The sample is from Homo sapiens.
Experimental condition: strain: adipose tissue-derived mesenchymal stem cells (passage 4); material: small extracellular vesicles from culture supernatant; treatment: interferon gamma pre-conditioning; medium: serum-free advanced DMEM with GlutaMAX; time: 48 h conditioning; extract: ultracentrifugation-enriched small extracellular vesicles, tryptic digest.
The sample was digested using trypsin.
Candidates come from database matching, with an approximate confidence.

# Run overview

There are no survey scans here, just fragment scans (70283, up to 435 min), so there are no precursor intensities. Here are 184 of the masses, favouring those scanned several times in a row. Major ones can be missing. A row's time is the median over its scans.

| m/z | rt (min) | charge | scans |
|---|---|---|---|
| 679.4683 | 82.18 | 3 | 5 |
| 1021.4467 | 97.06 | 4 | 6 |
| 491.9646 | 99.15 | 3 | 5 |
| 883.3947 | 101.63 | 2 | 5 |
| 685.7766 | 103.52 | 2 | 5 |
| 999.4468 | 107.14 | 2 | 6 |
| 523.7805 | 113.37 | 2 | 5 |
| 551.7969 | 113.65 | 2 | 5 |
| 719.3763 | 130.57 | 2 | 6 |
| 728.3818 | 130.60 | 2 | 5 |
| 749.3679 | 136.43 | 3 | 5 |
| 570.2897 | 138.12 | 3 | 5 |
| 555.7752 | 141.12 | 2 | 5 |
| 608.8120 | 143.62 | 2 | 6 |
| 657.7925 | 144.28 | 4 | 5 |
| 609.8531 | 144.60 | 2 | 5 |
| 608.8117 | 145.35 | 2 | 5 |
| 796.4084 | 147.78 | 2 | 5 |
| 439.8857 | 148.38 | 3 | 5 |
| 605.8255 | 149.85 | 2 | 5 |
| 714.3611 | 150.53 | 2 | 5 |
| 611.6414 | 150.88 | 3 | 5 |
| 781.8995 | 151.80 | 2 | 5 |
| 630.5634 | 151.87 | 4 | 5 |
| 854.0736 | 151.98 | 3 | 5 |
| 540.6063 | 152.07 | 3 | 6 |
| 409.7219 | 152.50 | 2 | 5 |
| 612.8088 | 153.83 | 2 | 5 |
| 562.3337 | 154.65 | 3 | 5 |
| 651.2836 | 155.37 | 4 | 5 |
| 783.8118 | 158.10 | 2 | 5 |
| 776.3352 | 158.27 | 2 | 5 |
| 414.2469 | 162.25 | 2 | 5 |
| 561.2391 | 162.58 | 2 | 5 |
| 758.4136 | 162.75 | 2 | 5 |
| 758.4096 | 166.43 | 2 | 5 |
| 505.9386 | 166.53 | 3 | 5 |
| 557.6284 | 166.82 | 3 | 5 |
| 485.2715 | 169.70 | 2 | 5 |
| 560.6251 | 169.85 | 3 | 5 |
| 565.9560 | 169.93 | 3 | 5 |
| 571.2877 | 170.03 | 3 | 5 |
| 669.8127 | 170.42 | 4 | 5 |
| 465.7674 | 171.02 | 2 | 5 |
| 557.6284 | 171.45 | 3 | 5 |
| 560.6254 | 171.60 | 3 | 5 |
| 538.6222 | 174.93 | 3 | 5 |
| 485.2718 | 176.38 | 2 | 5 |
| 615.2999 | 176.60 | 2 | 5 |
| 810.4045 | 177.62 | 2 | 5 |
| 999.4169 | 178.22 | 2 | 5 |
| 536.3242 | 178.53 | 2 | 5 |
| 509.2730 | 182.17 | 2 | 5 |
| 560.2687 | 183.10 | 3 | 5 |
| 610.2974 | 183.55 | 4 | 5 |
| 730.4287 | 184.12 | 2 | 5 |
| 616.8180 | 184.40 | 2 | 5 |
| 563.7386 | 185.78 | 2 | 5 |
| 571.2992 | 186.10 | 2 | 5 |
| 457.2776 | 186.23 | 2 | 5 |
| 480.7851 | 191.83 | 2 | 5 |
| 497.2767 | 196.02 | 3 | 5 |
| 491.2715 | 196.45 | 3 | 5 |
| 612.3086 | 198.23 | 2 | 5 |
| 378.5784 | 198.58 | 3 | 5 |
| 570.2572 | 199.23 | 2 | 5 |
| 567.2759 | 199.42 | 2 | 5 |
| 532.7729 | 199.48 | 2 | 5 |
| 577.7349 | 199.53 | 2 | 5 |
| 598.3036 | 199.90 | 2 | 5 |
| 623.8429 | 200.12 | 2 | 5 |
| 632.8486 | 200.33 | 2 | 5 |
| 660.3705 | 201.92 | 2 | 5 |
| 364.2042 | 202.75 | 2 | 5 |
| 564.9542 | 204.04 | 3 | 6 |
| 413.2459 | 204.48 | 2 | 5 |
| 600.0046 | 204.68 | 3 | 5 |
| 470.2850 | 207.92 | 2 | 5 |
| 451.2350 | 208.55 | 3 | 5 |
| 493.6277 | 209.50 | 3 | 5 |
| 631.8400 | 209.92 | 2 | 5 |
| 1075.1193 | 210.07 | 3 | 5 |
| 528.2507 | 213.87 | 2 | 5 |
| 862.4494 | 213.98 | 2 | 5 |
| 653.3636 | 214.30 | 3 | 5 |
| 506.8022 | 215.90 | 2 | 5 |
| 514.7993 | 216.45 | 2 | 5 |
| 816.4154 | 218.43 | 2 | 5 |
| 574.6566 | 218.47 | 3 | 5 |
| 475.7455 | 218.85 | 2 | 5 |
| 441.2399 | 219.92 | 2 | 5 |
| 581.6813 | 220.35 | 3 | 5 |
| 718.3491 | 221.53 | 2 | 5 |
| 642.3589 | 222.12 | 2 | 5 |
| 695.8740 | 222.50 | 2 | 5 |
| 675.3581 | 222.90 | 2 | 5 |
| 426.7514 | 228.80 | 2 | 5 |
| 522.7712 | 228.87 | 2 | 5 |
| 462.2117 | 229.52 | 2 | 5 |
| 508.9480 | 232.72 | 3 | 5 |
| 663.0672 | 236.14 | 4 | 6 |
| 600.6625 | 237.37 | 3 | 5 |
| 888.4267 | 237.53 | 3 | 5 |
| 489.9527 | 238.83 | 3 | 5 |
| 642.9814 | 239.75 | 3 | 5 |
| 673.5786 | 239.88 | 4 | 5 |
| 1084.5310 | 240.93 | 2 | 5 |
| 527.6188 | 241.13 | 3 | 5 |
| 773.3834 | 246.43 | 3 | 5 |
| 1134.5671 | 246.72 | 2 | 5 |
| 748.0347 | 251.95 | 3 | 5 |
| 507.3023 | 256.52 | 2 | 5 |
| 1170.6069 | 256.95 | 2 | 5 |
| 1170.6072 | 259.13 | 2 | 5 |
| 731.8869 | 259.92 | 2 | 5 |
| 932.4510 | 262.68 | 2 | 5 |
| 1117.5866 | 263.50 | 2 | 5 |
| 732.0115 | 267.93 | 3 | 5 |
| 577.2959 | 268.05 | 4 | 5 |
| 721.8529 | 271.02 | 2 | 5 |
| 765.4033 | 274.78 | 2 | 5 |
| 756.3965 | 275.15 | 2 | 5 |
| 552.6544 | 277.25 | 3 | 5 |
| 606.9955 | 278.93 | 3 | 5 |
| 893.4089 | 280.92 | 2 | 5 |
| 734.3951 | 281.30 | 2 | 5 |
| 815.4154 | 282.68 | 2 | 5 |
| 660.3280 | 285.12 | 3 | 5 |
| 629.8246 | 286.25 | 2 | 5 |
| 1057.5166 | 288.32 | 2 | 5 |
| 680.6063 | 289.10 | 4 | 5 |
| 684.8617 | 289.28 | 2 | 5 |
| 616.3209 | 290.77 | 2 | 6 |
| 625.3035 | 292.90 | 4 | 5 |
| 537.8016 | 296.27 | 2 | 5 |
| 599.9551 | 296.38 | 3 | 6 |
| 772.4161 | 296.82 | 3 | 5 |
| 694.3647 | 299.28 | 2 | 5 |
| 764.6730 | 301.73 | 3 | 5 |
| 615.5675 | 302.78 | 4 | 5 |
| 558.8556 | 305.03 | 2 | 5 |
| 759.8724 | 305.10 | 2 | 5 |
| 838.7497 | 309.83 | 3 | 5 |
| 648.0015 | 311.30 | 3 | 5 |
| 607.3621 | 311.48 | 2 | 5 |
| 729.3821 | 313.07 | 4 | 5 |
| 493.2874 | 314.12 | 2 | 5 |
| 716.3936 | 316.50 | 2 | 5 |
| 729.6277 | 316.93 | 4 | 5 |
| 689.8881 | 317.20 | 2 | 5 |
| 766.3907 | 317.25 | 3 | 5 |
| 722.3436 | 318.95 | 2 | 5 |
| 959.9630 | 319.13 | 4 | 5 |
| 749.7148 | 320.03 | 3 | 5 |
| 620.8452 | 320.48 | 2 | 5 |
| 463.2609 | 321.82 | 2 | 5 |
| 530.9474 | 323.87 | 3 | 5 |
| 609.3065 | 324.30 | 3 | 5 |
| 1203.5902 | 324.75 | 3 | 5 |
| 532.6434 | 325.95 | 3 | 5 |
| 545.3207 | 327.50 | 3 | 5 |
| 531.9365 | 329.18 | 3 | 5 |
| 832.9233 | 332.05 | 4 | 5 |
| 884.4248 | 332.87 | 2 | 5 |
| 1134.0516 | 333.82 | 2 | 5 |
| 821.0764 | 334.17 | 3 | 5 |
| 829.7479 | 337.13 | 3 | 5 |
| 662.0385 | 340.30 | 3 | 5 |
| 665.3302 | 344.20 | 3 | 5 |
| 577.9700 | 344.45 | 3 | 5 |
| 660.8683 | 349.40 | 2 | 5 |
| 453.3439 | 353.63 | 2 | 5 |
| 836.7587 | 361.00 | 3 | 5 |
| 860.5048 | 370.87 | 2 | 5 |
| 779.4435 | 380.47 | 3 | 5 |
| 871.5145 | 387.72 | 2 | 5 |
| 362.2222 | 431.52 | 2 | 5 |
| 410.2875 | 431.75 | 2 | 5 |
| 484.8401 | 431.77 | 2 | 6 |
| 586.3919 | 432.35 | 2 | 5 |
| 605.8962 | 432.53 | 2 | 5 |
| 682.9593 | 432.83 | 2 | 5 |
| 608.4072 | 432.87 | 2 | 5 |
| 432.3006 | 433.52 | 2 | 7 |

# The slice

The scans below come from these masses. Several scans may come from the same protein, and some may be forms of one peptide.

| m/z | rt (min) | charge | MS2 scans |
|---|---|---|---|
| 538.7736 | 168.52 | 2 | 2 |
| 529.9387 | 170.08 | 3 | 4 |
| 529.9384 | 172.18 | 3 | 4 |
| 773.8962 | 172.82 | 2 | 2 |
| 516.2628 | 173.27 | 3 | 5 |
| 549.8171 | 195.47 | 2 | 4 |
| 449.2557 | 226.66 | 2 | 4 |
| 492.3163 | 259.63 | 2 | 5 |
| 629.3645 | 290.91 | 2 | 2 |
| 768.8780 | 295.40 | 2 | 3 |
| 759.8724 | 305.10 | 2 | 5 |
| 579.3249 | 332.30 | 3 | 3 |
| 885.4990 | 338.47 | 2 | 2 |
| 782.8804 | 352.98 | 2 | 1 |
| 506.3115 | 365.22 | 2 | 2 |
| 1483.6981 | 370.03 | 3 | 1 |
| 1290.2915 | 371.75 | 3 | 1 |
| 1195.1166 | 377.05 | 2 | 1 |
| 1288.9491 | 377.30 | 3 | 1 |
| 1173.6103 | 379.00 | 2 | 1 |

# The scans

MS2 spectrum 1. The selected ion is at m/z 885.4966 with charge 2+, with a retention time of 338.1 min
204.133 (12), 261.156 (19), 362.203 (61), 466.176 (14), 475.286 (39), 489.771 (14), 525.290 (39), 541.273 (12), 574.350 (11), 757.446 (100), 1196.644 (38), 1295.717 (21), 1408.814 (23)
Peak labels:
- 204.133: y2
- 261.156: y3
- 362.203: y4
- 475.286: y5
- 489.771: b8(2+)
- 525.290: b9(2+)
- 541.273: b4
- 574.350: y6
- 757.446: y14(2+)
- 1196.644: b10
- 1295.717: b11
Putative peptide: [Formyl]-LDQRVPQIAFVITGGK (0.85); or anything else (0.15)

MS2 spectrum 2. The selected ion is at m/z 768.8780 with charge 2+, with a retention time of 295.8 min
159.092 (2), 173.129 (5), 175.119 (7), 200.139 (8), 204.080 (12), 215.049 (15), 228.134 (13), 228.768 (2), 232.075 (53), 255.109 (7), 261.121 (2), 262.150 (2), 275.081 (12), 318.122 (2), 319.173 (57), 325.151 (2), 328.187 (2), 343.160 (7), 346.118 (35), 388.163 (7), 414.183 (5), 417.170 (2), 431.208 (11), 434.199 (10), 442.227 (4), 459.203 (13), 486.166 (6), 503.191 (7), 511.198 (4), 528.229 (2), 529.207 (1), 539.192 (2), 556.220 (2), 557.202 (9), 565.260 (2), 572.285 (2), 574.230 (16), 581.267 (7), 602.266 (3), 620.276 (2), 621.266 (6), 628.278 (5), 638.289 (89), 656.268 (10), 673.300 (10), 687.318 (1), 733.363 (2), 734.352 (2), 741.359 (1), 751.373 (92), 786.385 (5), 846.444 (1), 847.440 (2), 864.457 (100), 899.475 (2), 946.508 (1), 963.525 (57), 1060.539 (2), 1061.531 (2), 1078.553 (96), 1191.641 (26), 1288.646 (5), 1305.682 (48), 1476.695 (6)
Peak labels:
- 175.119: y1
- 200.139: int. NL-CO
- 204.080: a2
- 228.134: int. NL
- 232.075: b2
- 262.150: y2
- 275.081: int. C[Carbamidomethyl]N
- 318.122: a3
- 319.173: y3
- 328.187: int. LDV
- 343.160: int. NLD
- 346.118: b3
- 388.163: int. C[Carbamidomethyl]NL
- 417.170: y4-NH3
- 431.208: a4
- 434.199: y4
- 442.227: int. NLDV
- 459.203: b4
- 503.191: int. C[Carbamidomethyl]NLD
- 556.220: b5-H2O
- 557.202: b5-NH3
- 574.230: b5
- 581.267: y5
- 620.276: y6-H2O
- 621.266: y6-NH3
- 638.289: y6
- 656.268: b6-NH3
- 673.300: b6
- 733.363: y13(2+)
- 734.352: y7-NH3
- 751.373: y7
- 786.385: b7
- 846.444: y8-H2O
- 864.457: y8
- 946.508: y9-NH3
- 963.525: y9
- 1060.539: y10-H2O
- 1061.531: y10-NH3
- 1078.553: y10
- 1191.641: y11
- 1288.646: y12-NH3
- 1305.682: y12
Putative peptide: AC[Carbamidomethyl]NLDVILGFDGSR (0.99)

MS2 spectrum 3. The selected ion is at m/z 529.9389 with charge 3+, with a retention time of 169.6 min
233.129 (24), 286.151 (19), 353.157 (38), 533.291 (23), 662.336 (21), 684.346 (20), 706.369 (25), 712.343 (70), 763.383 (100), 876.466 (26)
Peak labels:
- 353.157: b3
- 533.291: y4
- 662.336: y5
- 684.346: a6
- 712.343: b6
- 763.383: y6
- 876.466: y7
Putative peptide: SQHPYVLTED[Carbamidomethyl]TLK (0.35); or anything else (0.65)

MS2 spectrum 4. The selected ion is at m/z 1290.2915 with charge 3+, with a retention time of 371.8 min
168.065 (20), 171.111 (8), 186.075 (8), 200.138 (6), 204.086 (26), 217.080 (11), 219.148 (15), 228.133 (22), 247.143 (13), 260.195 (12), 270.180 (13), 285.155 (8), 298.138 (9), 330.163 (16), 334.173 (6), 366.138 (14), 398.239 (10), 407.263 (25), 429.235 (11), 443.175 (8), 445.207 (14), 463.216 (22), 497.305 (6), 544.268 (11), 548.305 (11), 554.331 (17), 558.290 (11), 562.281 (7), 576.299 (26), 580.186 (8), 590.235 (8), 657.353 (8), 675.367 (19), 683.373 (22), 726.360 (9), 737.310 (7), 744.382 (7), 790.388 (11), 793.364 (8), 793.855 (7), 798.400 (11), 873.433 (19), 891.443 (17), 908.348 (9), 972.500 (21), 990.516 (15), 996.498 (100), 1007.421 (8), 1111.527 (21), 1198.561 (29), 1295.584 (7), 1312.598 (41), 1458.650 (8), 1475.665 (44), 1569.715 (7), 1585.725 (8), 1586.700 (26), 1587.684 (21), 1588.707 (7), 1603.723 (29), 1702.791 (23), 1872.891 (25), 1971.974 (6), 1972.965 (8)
Peak labels:
- 171.111: int. GL
- 200.138: int. QV-CO
- 217.080: int. SE
- 219.148: a2
- 228.133: int. QV
- 247.143: b2
- 260.195: y2
- 270.180: int. VGL
- 285.155: int. QVG
- 330.163: int. SEI
- 334.173: b3
- 398.239: int. IQVG
- 407.263: y3
- 429.235: int. VSEI
- 443.175: int. PTDE
- 445.207: b4-H2O
- 463.216: b4
- 548.305: a5
- 554.331: y4
- 558.290: b5-H2O
- 576.299: b5
- 657.353: b6-H2O
- 675.367: b6
- 683.373: y5
- 737.310: int. PTDEFF
- 790.388: b7
- 793.364: y13-H2O(2+)
- 793.855: y13-NH3(2+)
- 798.400: y6
- 873.433: b8-H2O
- 891.443: b8
- 972.500: b9-H2O
- 990.516: b9
- 996.498: y8
- 1111.527: y9
- 1198.561: y10
- 1295.584: y11-NH3
- 1312.598: y11
- 1458.650: y12-NH3
- 1475.665: y12
- 1585.725: y13-H2O
- 1586.700: y13-NH3
- 1603.723: y13
- 1702.791: y14
- 1872.891: y16
- 1971.974: y17
- 1972.965: y17 M+1
Putative peptide: FVSEIVDTVYEDGDSIQVGLVQYNSDPTDEFFLK (0.90)

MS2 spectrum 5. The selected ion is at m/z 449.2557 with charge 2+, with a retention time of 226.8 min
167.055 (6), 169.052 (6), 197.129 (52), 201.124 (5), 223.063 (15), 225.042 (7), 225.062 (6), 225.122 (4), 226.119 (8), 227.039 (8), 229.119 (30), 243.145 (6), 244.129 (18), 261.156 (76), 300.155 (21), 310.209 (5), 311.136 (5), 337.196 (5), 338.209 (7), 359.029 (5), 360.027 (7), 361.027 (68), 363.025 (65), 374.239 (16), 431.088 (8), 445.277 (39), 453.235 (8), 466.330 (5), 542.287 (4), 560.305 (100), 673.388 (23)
Peak labels:
- 197.129: a2
- 201.124: int. ID-CO
- 225.122: b2
- 229.119: int. ID
- 243.145: y2-H2O
- 244.129: y2-NH3
- 261.156: y2
- 300.155: int. IDA
- 310.209: a3
- 337.196: y6(2+)
- 338.209: b3
- 374.239: y3
- 445.277: y4
- 453.235: b4
- 542.287: y5-H2O
- 560.305: y5
- 673.388: y6
Putative peptide: [Gln->pyro-Glu]-QIIDAINK (0.99)

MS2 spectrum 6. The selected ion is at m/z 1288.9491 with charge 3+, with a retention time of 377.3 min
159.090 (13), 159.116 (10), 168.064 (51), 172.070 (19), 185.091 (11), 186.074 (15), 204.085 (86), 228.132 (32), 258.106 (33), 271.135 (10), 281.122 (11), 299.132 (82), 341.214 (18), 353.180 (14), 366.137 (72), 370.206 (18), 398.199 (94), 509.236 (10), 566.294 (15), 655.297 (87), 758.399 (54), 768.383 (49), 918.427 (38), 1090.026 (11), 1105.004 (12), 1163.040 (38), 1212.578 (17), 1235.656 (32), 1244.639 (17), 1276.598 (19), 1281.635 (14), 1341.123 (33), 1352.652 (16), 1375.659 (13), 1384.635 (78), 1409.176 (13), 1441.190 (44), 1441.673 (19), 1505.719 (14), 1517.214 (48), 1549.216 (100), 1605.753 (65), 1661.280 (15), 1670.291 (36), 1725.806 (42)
Peak labels:
- 172.070: int. GN
- 185.091: b2
- 228.132: int. VQ
- 258.106: int. QE
- 271.135: a3
- 281.122: b3-H2O
- 299.132: b3
- 341.214: int. QVL
- 370.206: a4
- 398.199: b4
- 509.236: b5-NH3
- 655.297: b6
- 758.399: y8
- 768.383: b7
- 918.427: y9
- 1163.040: y21(2+)
- 1212.578: y22(2+)
- 1276.598: y23(2+)
- 1341.123: y24(2+)
- 1384.635: y25(2+)
- 1409.176: y26-CH4SO(2+)
- 1441.190: y26(2+)
- 1441.673: b13
- 1505.719: y27(2+)
- 1517.214: y28-CH4SO(2+)
- 1549.216: y28(2+)
- 1605.753: y29(2+)
- 1661.280: y30-H2O(2+)
- 1670.291: y30(2+)
- 1725.806: y31-NH3(2+)
Putative peptide: [Formyl]-VGNVQELSELSEQVLETLHDAM[Oxidation]HETLC[Carbamidomethyl]PGVTDAAK (0.25); or anything else (0.75)

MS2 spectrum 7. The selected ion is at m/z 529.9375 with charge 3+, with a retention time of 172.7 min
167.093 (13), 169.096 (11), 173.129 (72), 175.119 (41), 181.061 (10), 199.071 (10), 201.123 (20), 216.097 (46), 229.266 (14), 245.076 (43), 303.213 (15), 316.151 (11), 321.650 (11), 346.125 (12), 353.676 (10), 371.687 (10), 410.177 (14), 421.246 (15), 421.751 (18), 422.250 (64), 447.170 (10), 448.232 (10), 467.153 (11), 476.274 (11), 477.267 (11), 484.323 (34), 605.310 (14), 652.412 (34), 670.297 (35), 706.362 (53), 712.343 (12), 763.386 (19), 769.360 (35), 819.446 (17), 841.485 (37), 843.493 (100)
Peak labels:
- 199.071: b2-NH3
- 216.097: b2
- 346.125: int. TED
- 410.177: b3
- 447.170: int. TEDT
- 476.274: y4
- 477.267: int. YVLT
- 605.310: y5
- 670.297: b5
- 706.362: y6
- 712.343: b12-H2O(2+)
- 769.360: b6
- 819.446: y7
Putative peptide: SQH[Carbamidomethyl]PYVLTEDTLK (0.80); or [Carbamidomethyl]-SQHPYVLTEDTLK (0.10)

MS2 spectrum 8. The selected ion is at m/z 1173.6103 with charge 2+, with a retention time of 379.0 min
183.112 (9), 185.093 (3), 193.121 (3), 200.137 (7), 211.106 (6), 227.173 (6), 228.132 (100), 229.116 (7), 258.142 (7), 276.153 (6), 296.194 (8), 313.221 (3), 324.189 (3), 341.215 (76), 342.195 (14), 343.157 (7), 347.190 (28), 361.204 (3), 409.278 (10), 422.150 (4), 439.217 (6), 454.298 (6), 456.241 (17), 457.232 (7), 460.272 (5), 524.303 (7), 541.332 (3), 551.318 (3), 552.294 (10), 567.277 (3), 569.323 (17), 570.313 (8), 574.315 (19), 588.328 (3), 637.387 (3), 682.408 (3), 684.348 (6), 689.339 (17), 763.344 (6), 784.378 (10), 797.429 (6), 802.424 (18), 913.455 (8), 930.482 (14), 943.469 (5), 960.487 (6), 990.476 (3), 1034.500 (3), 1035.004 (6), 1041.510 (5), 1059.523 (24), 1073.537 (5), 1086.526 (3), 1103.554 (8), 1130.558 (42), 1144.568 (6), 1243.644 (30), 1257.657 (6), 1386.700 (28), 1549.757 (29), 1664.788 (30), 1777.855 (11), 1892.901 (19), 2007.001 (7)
Peak labels:
- 200.137: a2
- 211.106: b2-NH3
- 227.173: int. LL
- 228.132: b2
- 229.116: int. LD
- 258.142: y2-H2O
- 276.153: y2
- 313.221: a3
- 324.189: b3-NH3
- 341.215: b3
- 343.157: int. LDN
- 347.190: y3
- 422.150: int. DYE[Methyl]
- 454.298: b4
- 456.241: int. NLLD
- 460.272: y4
- 541.332: a5
- 551.318: b5-H2O
- 552.294: b5-NH3
- 569.323: b5
- 574.315: y5
- 682.408: b6
- 689.339: y6
- 797.429: b7
- 802.424: y7
- 913.455: y8-NH3
- 930.482: y8
- 943.469: b8-NH3
- 960.487: b8
- 1041.510: y9-H2O
- 1059.523: y9
- 1086.526: b9-NH3
- 1103.554: b9
- 1130.558: y10
- 1243.644: y11
- 1386.700: y12
- 1549.757: y13
- 1664.788: y14
- 1777.855: y15
- 1892.901: y16
Putative peptide: LNLLDLDYE[Methyl]LAEQLDNIAEK (0.90)

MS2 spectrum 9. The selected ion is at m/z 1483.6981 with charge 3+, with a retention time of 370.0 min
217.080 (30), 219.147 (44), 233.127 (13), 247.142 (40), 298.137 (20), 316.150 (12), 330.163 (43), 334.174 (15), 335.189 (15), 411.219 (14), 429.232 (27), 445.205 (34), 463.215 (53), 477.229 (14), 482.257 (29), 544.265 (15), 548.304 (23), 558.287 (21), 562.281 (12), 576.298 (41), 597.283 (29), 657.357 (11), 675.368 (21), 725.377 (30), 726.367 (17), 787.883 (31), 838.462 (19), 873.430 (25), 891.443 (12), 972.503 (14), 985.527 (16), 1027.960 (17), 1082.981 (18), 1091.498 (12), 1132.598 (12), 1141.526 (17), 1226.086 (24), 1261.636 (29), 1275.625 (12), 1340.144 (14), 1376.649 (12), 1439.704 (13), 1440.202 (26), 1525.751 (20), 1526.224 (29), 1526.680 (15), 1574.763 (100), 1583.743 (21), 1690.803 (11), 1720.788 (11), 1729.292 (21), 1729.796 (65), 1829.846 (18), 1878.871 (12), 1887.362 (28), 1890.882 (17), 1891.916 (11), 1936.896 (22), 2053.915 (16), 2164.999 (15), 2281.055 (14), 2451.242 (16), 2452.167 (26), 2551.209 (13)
Peak labels:
- 217.080: int. SE
- 219.147: a2
- 247.142: b2
- 298.137: int. VSE-H2O
- 316.150: int. VSE
- 330.163: int. SEI
- 334.174: b3
- 335.189: y3
- 411.219: y7-NH3(2+)
- 429.232: int. VSEI
- 445.205: b4-H2O
- 463.215: b4
- 482.257: y4
- 548.304: a5
- 558.287: b5-H2O
- 576.298: b5
- 597.283: y5
- 657.357: b6-H2O
- 675.368: b6
- 725.377: y6
- 787.883: y13(2+)
- 838.462: y7
- 873.430: b8-H2O
- 891.443: b8
- 972.503: b9-H2O
- 985.527: y8
- 1082.981: y18-NH3(2+)
- 1091.498: y18(2+)
- 1132.598: y9
- 1226.086: y21(2+)
- 1261.636: y10
- 1275.625: y22(2+)
- 1340.144: y23(2+)
- 1376.649: y11
- 1440.202: y25(2+)
- 1526.224: y27(2+)
- 1574.763: y13
- 1583.743: y28(2+)
- 1720.788: y30-H2O(2+)
- 1729.796: y30(2+)
- 1829.846: y32(2+)
- 1878.871: y33-NH3(2+)
- 1887.362: y33(2+)
- 1890.882: y16
- 1936.896: y34(2+)
- 2053.915: y17
- 2164.999: y18-NH3
- 2281.055: y19
Putative peptide: FVSEIVDTVYEDGDSIQ[Deamidated]VGLVQYNSDPTDEFFLKDFSTK isolated at M+1 (0.85); or anything else (0.15)

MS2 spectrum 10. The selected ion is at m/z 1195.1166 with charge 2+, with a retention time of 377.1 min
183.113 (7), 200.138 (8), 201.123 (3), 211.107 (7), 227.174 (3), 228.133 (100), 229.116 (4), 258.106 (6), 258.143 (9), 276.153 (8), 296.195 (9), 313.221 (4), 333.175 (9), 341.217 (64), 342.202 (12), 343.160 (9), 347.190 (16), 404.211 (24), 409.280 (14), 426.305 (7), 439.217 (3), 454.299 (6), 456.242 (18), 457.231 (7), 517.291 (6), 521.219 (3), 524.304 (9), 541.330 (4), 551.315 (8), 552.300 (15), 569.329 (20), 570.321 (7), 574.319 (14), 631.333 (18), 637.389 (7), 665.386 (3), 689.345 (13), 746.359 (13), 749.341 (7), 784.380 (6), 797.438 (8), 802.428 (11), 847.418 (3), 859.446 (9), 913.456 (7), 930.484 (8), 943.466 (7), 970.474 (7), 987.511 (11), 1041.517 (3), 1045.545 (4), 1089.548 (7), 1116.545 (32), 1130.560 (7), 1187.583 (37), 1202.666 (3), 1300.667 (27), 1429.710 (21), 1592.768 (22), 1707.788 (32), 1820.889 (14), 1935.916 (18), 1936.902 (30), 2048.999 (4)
Against scan 8, this peptide measures about 43.01 Da heavier. The peaks in common include that scan's b5, b7, y2, y3, y5, y6, y7 and y8. Moved by the same mass: that scan's y12 to 1429.710, y13 to 1592.768, y14 to 1707.788, y15 to 1820.889, y16 to 1935.916.
Peak labels:
- 200.138: a2
- 201.123: int. LD-CO
- 211.107: b2-NH3
- 227.174: int. LL
- 228.133: b2
- 229.116: int. LD
- 258.106: int. AE[Carbamidomethyl]
- 258.143: y2-H2O
- 276.153: y2
- 313.221: a3
- 341.217: b3
- 342.202: int. LLD
- 343.160: int. LDN
- 347.190: y3
- 426.305: a4
- 454.299: b4
- 456.242: int. NLLD
- 521.219: int. LDYE
- 541.330: a5
- 551.315: b5-H2O
- 552.300: b5-NH3
- 569.329: b5
- 574.319: y5
- 665.386: b6-NH3
- 689.345: y6
- 797.438: b7
- 802.428: y7
- 913.456: y8-NH3
- 930.484: y8
- 943.466: b8-NH3
- 1089.548: b9
- 1116.545: y9
- 1187.583: y10
- 1300.667: y11
- 1429.710: y12
- 1592.768: y13
- 1707.788: y14
- 1820.889: y15
- 1935.916: y16
- 2048.999: y17
Putative peptide: LNLLDLDYELAE[Carbamidomethyl]QLDNIAEK (0.50); or LNLLDLDYELAEQLD[Carbamidomethyl]NIAEK (0.10); or LNLLDLDYELAEQLDNIAE[Carbamidomethyl]K (0.05); or anything else (0.35)

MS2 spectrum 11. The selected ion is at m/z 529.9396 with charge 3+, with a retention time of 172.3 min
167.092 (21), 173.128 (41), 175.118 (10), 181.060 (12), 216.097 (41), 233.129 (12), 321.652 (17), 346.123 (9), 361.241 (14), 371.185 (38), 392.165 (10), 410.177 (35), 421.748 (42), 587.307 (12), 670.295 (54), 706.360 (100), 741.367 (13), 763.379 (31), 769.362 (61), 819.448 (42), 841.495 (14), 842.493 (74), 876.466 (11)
Peak labels:
- 216.097: b2
- 346.123: int. TED
- 361.241: y3
- 392.165: b3-H2O
- 410.177: b3
- 587.307: y5-H2O
- 670.295: b5
- 706.360: y6
- 741.367: a6
- 769.362: b6
- 819.448: y7
Putative peptide: SQH[Carbamidomethyl]PYVLTEDTLK (0.50); or [Carbamidomethyl]-SQHPYVLTEDTLK (0.35)

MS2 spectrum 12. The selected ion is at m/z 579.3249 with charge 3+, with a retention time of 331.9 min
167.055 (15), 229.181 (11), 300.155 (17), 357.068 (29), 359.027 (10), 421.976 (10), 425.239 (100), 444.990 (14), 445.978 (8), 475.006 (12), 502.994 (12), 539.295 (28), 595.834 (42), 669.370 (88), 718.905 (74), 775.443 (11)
Peak labels:
- 300.155: b3
- 425.239: y7(2+)
- 539.295: y9(2+)
- 595.834: y10(2+)
- 669.370: y11(2+)
- 718.905: y12(2+)
- 775.443: y13(2+)
Putative peptide: ADIVFLLDGSINFRR (0.90)

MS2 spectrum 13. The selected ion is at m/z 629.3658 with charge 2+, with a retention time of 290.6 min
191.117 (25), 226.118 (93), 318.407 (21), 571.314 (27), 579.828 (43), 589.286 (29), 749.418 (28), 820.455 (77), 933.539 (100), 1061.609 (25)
Peak labels:
- 226.118: int. PQ
- 571.314: y11-NH3(2+)
- 579.828: y11(2+)
- 749.418: y7
- 820.455: y8
- 933.539: y9
Putative peptide: VPQIAFVIT[Formyl]GGK (0.35); or anything else (0.65)

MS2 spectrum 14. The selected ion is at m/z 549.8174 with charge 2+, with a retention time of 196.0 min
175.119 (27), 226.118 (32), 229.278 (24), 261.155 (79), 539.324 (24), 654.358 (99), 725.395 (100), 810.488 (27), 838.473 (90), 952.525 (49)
Compared with scan 5, the neutral mass is about 201.12 Da heavier. The peaks in common include that scan's y2. Shifted by that mass: that scan's b3 to 539.324 (b4 here), b4 to 654.358 (b5 here).
Peak labels:
- 261.155: y2
- 539.324: b4
- 654.358: b5
- 725.395: b6
- 810.488: a7
- 838.473: b7
- 952.525: b8
Putative peptide: [Formyl]-RQIIDAINK (0.80); or anything else (0.20)

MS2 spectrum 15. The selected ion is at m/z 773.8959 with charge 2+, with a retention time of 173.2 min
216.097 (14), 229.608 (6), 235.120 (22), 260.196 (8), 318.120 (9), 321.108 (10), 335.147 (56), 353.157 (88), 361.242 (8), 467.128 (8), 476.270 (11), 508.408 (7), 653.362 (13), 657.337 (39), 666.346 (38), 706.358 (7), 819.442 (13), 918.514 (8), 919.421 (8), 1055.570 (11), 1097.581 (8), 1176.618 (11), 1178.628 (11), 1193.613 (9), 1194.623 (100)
Peak labels:
- 216.097: b2
- 260.196: y2
- 335.147: b3-H2O
- 353.157: b3
- 361.242: y3
- 476.270: y4
- 657.337: y11-H2O(2+)
- 666.346: y11(2+)
- 706.358: y6
- 819.442: y7
- 918.514: y8
- 1176.618: y10-H2O
- 1194.623: y10
Putative peptide: SQHP[Oxidation]YVLTEDTLK (0.70); or anything else (0.30)

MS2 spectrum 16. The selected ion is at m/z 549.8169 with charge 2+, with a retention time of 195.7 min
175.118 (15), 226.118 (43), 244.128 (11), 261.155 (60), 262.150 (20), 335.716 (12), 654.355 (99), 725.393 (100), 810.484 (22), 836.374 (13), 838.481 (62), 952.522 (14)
Peak labels:
- 244.128: y2-NH3
- 261.155: y2
- 654.355: b5
- 725.393: b6
- 810.484: a7
- 838.481: b7
- 952.522: b8
Putative peptide: [Formyl]-RQIIDAINK (0.80); or anything else (0.20)

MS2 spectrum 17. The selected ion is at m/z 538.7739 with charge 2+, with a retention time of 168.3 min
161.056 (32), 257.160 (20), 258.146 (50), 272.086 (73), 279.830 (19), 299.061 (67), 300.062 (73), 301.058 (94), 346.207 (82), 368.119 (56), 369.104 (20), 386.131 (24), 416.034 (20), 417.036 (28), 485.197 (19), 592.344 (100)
Peak labels:
- 257.160: y2-H2O
- 258.146: y2-NH3
- 272.086: b2
- 346.207: y3
- 368.119: b3-H2O
- 369.104: b3-NH3
- 386.131: b3
- 485.197: b4
- 592.344: y5
Putative peptide: [Formyl]-DQNVFVAQK (0.80); or anything else (0.20)

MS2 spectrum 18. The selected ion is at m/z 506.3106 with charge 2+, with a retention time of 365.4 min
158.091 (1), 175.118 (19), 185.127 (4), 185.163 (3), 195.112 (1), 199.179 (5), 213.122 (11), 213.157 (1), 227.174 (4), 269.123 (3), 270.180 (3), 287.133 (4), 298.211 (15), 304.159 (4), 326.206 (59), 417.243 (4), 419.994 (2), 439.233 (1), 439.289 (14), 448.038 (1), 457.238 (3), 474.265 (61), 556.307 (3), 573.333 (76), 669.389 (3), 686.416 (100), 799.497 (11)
Peak labels:
- 158.091: y1-NH3
- 175.118: y1
- 185.127: a2
- 185.163: int. LV-CO
- 195.112: b2-H2O
- 199.179: int. LI-CO
- 213.122: b2
- 213.157: int. LV
- 227.174: int. LI
- 270.180: int. LVG
- 287.133: y2-NH3
- 298.211: a3
- 304.159: y2
- 326.206: b3
- 417.243: y3
- 439.289: b4
- 457.238: y4-NH3
- 474.265: y4
- 556.307: y5-NH3
- 573.333: y5
- 669.389: y6-NH3
- 686.416: y6
- 799.497: y7
Putative peptide: [Formyl]-ALILVGLER (0.90)

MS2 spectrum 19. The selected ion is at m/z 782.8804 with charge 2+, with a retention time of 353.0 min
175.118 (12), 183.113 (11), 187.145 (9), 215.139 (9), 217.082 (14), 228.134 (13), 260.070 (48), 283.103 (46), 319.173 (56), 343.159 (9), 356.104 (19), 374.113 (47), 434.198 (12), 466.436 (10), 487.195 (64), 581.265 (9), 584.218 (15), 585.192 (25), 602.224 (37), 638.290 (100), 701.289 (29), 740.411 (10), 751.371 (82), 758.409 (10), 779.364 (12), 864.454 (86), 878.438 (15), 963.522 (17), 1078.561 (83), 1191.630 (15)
Relative to scan 2, the neutral mass is about 28.00 Da heavier. Shared peaks include that scan's y4, y5, y6, y7, y8, y9, y10 and y11. Moved by the same mass: scan 2's b5 to 602.224, b6 to 701.289.
Peak labels:
- 175.118: y1
- 228.134: int. NL
- 260.070: b2
- 319.173: y3
- 343.159: int. NLD
- 356.104: b3-H2O
- 374.113: b3
- 434.198: y4
- 487.195: b4
- 581.265: y5
- 584.218: b5-H2O
- 585.192: b5-NH3
- 602.224: b5
- 638.290: y6
- 701.289: b6
- 751.371: y7
- 864.454: y8
- 963.522: y9
- 1078.561: y10
- 1191.630: y11
Putative peptide: [Formyl]-AC[Carbamidomethyl]NLDVILGFDGSR (0.90)

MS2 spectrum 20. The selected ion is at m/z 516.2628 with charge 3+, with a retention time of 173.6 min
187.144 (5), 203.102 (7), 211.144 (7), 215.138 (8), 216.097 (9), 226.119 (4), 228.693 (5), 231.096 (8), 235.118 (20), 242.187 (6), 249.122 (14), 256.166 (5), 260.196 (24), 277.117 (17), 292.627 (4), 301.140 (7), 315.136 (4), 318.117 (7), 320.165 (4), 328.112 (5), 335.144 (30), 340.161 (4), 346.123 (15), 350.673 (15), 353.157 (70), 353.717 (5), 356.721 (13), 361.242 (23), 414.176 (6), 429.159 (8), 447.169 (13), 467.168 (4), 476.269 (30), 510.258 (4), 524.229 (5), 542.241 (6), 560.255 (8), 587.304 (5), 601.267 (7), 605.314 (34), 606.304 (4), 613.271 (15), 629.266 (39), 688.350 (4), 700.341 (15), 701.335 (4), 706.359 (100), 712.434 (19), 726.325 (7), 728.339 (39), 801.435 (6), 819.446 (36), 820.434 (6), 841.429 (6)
Peak labels:
- 187.144: int. LT-CO
- 203.102: int. TE-CO
- 215.138: int. LT
- 216.097: b2
- 231.096: int. TE
- 242.187: y2-H2O
- 249.122: int. P[Oxidation]Y-CO
- 260.196: y2
- 277.117: int. P[Oxidation]Y
- 315.136: b5(2+)
- 328.112: int. TED-H2O
- 335.144: b3-H2O
- 346.123: int. TED
- 353.157: b3
- 361.242: y3
- 414.176: int. HP[Oxidation]Y
- 447.169: int. TEDT
- 476.269: y4
- 510.258: precursor-H2O(3+)
- 587.304: y5-H2O
- 601.267: a5
- 605.314: y5
- 629.266: b5
- 688.350: y6-H2O
- 700.341: a6
- 706.359: y6
- 728.339: b6
- 801.435: y7-H2O
- 819.446: y7
- 841.429: b7
Putative peptide: SQHP[Oxidation]YVLTEDTLK (0.70); or anything else (0.30)

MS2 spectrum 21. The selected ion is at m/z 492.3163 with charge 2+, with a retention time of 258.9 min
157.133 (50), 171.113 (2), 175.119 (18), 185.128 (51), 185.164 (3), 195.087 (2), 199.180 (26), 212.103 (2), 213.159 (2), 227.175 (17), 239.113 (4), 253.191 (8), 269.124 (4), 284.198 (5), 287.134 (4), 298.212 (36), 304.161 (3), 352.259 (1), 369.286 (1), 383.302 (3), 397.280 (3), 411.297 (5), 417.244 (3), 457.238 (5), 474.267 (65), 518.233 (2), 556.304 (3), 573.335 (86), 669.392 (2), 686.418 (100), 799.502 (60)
Compared with scan 18, the neutral mass is about 27.99 Da lighter. Shared peaks include that scan's y1, y2, y3, y4, y5, y6 and y7. Moved by the same mass: scan 18's b2 to 185.128, b3 to 298.212, b4 to 411.297.
Peak labels:
- 157.133: a2
- 171.113: int. GL
- 175.119: y1
- 185.128: b2
- 185.164: int. LV-CO
- 199.180: int. LI-CO
- 213.159: int. LV
- 227.175: int. LI
- 287.134: y2-NH3
- 298.212: b3
- 304.161: y2
- 383.302: a4
- 411.297: b4
- 417.244: y3
- 457.238: y4-NH3
- 474.267: y4
- 556.304: y5-NH3
- 573.335: y5
- 669.392: y6-NH3
- 686.418: y6
- 799.502: y7
Putative peptide: ALILVGLER (0.99)

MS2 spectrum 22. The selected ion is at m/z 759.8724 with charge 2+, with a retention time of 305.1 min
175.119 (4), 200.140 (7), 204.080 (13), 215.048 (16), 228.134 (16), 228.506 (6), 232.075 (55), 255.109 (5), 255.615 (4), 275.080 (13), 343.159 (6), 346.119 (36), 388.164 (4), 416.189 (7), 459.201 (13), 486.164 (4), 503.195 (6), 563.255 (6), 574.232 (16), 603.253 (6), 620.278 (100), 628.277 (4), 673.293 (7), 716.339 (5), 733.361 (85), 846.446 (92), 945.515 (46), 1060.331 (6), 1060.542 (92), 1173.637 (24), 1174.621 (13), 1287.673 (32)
Compared with scan 2, the neutral mass is about 18.01 Da lighter. Shared peaks include scan 2's b2, b3, b4, b5, b6 and y1. Shifted by that mass: that scan's y4 to 416.189, y5 to 563.255, y6 to 620.278, y7 to 733.361, y8 to 846.446.
Peak labels:
- 175.119: y1
- 200.140: int. NL-CO
- 204.080: a2
- 228.134: int. NL
- 232.075: b2
- 275.080: int. C[Carbamidomethyl]N
- 343.159: int. NLD
- 346.119: b3
- 388.164: int. C[Carbamidomethyl]NL
- 416.189: y4
- 459.201: b4
- 503.195: int. C[Carbamidomethyl]NLD
- 563.255: y5
- 574.232: b5
- 603.253: y6-NH3
- 620.278: y6
- 673.293: b6
- 716.339: y7-NH3
- 733.361: y7
- 846.446: y8
- 945.515: y9
- 1060.542: y10
- 1287.673: y12
Putative peptide: AC[Carbamidomethyl]NLDVILGFD[Dehydrated]GSR (0.70); or AC[Carbamidomethyl]NLDVILGFDGS[Dehydrated]R (0.15)

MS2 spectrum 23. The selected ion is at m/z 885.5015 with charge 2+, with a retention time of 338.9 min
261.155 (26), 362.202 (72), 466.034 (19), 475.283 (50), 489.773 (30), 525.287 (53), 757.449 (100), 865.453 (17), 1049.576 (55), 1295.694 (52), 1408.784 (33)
Peak labels:
- 261.155: y3
- 362.202: y4
- 475.283: y5
- 489.773: b8(2+)
- 525.287: b9(2+)
- 757.449: y14(2+)
- 865.453: b7
- 1049.576: b9
- 1295.694: b11
- 1408.784: b12
Putative peptide: [Formyl]-LDQRVPQIAFVITGGK (0.35); or anything else (0.65)

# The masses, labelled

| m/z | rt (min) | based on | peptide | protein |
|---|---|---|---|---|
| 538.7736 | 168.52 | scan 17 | [Formyl]-DQNVFVAQK (uncertain) | COL6A3, if the peptide is right |
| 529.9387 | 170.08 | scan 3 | SQHPYVLTED[Carbamidomethyl]TLK (only a guess) | COL6A3, if the peptide is right |
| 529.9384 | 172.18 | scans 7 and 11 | SQH[Carbamidomethyl]PYVLTEDTLK (site uncertain) | COL6A3 |
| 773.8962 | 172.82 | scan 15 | SQHP[Oxidation]YVLTEDTLK (uncertain) | COL6A3, if the peptide is right |
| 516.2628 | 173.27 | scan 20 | SQHP[Oxidation]YVLTEDTLK (uncertain) | COL6A3, if the peptide is right |
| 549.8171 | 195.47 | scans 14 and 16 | [Formyl]-RQIIDAINK (uncertain) | COL6A3, if the peptide is right |
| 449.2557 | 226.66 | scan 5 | [Gln->pyro-Glu]-QIIDAINK | COL6A3 |
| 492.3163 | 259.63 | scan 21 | ALILVGLER | COL6A3 |
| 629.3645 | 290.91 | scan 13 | VPQIAFVIT[Formyl]GGK (only a guess) | COL6A3, if the peptide is right |
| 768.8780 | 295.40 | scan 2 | AC[Carbamidomethyl]NLDVILGFDGSR | COL6A3 |
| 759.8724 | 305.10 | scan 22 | AC[Carbamidomethyl]NLDVILGFD[Dehydrated]GSR (site uncertain) | COL6A3 |
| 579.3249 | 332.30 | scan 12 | ADIVFLLDGSINFRR | COL6A3 |
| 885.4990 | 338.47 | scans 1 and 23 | [Formyl]-LDQRVPQIAFVITGGK | COL6A3 |
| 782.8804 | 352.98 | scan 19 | [Formyl]-AC[Carbamidomethyl]NLDVILGFDGSR | COL6A3 |
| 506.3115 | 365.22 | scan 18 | [Formyl]-ALILVGLER | COL6A3 |
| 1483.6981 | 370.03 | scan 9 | FVSEIVDTVYEDGDSIQ[Deamidated]VGLVQYNSDPTDEFFLKDFSTK isolated at M+1 | COL6A3 |
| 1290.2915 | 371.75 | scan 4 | FVSEIVDTVYEDGDSIQVGLVQYNSDPTDEFFLK | COL6A3 |
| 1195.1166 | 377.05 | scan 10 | LNLLDLDYELAE[Carbamidomethyl]QLDNIAEK (uncertain) | COL6A3, if the peptide is right |
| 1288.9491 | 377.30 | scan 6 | [Formyl]-VGNVQELSELSEQVLETLHDAM[Oxidation]HETLC[Carbamidomethyl]PGVTDAAK (only a guess) | COL6A3, if the peptide is right |
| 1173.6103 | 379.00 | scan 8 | LNLLDLDYE[Methyl]LAEQLDNIAEK | COL6A3 |

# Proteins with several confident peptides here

- Scans 1, 2, 4, 5, 7, 8, 9, 11, 12, 18, 19, 21 and 22: 9 peptides of Collagen alpha-3(VI) chain (COL6A3, P12111). These scans cover residues 1638-1652, 1661-1699, 1701-1708, 1739-1754, 1834-1847, 1919-1931, 1976-1984 and 2008-2027 of its 3177 residues. Scans 3, 6, 10, 13, 14, 15, 16, 17, 20 and 23 may belong here too.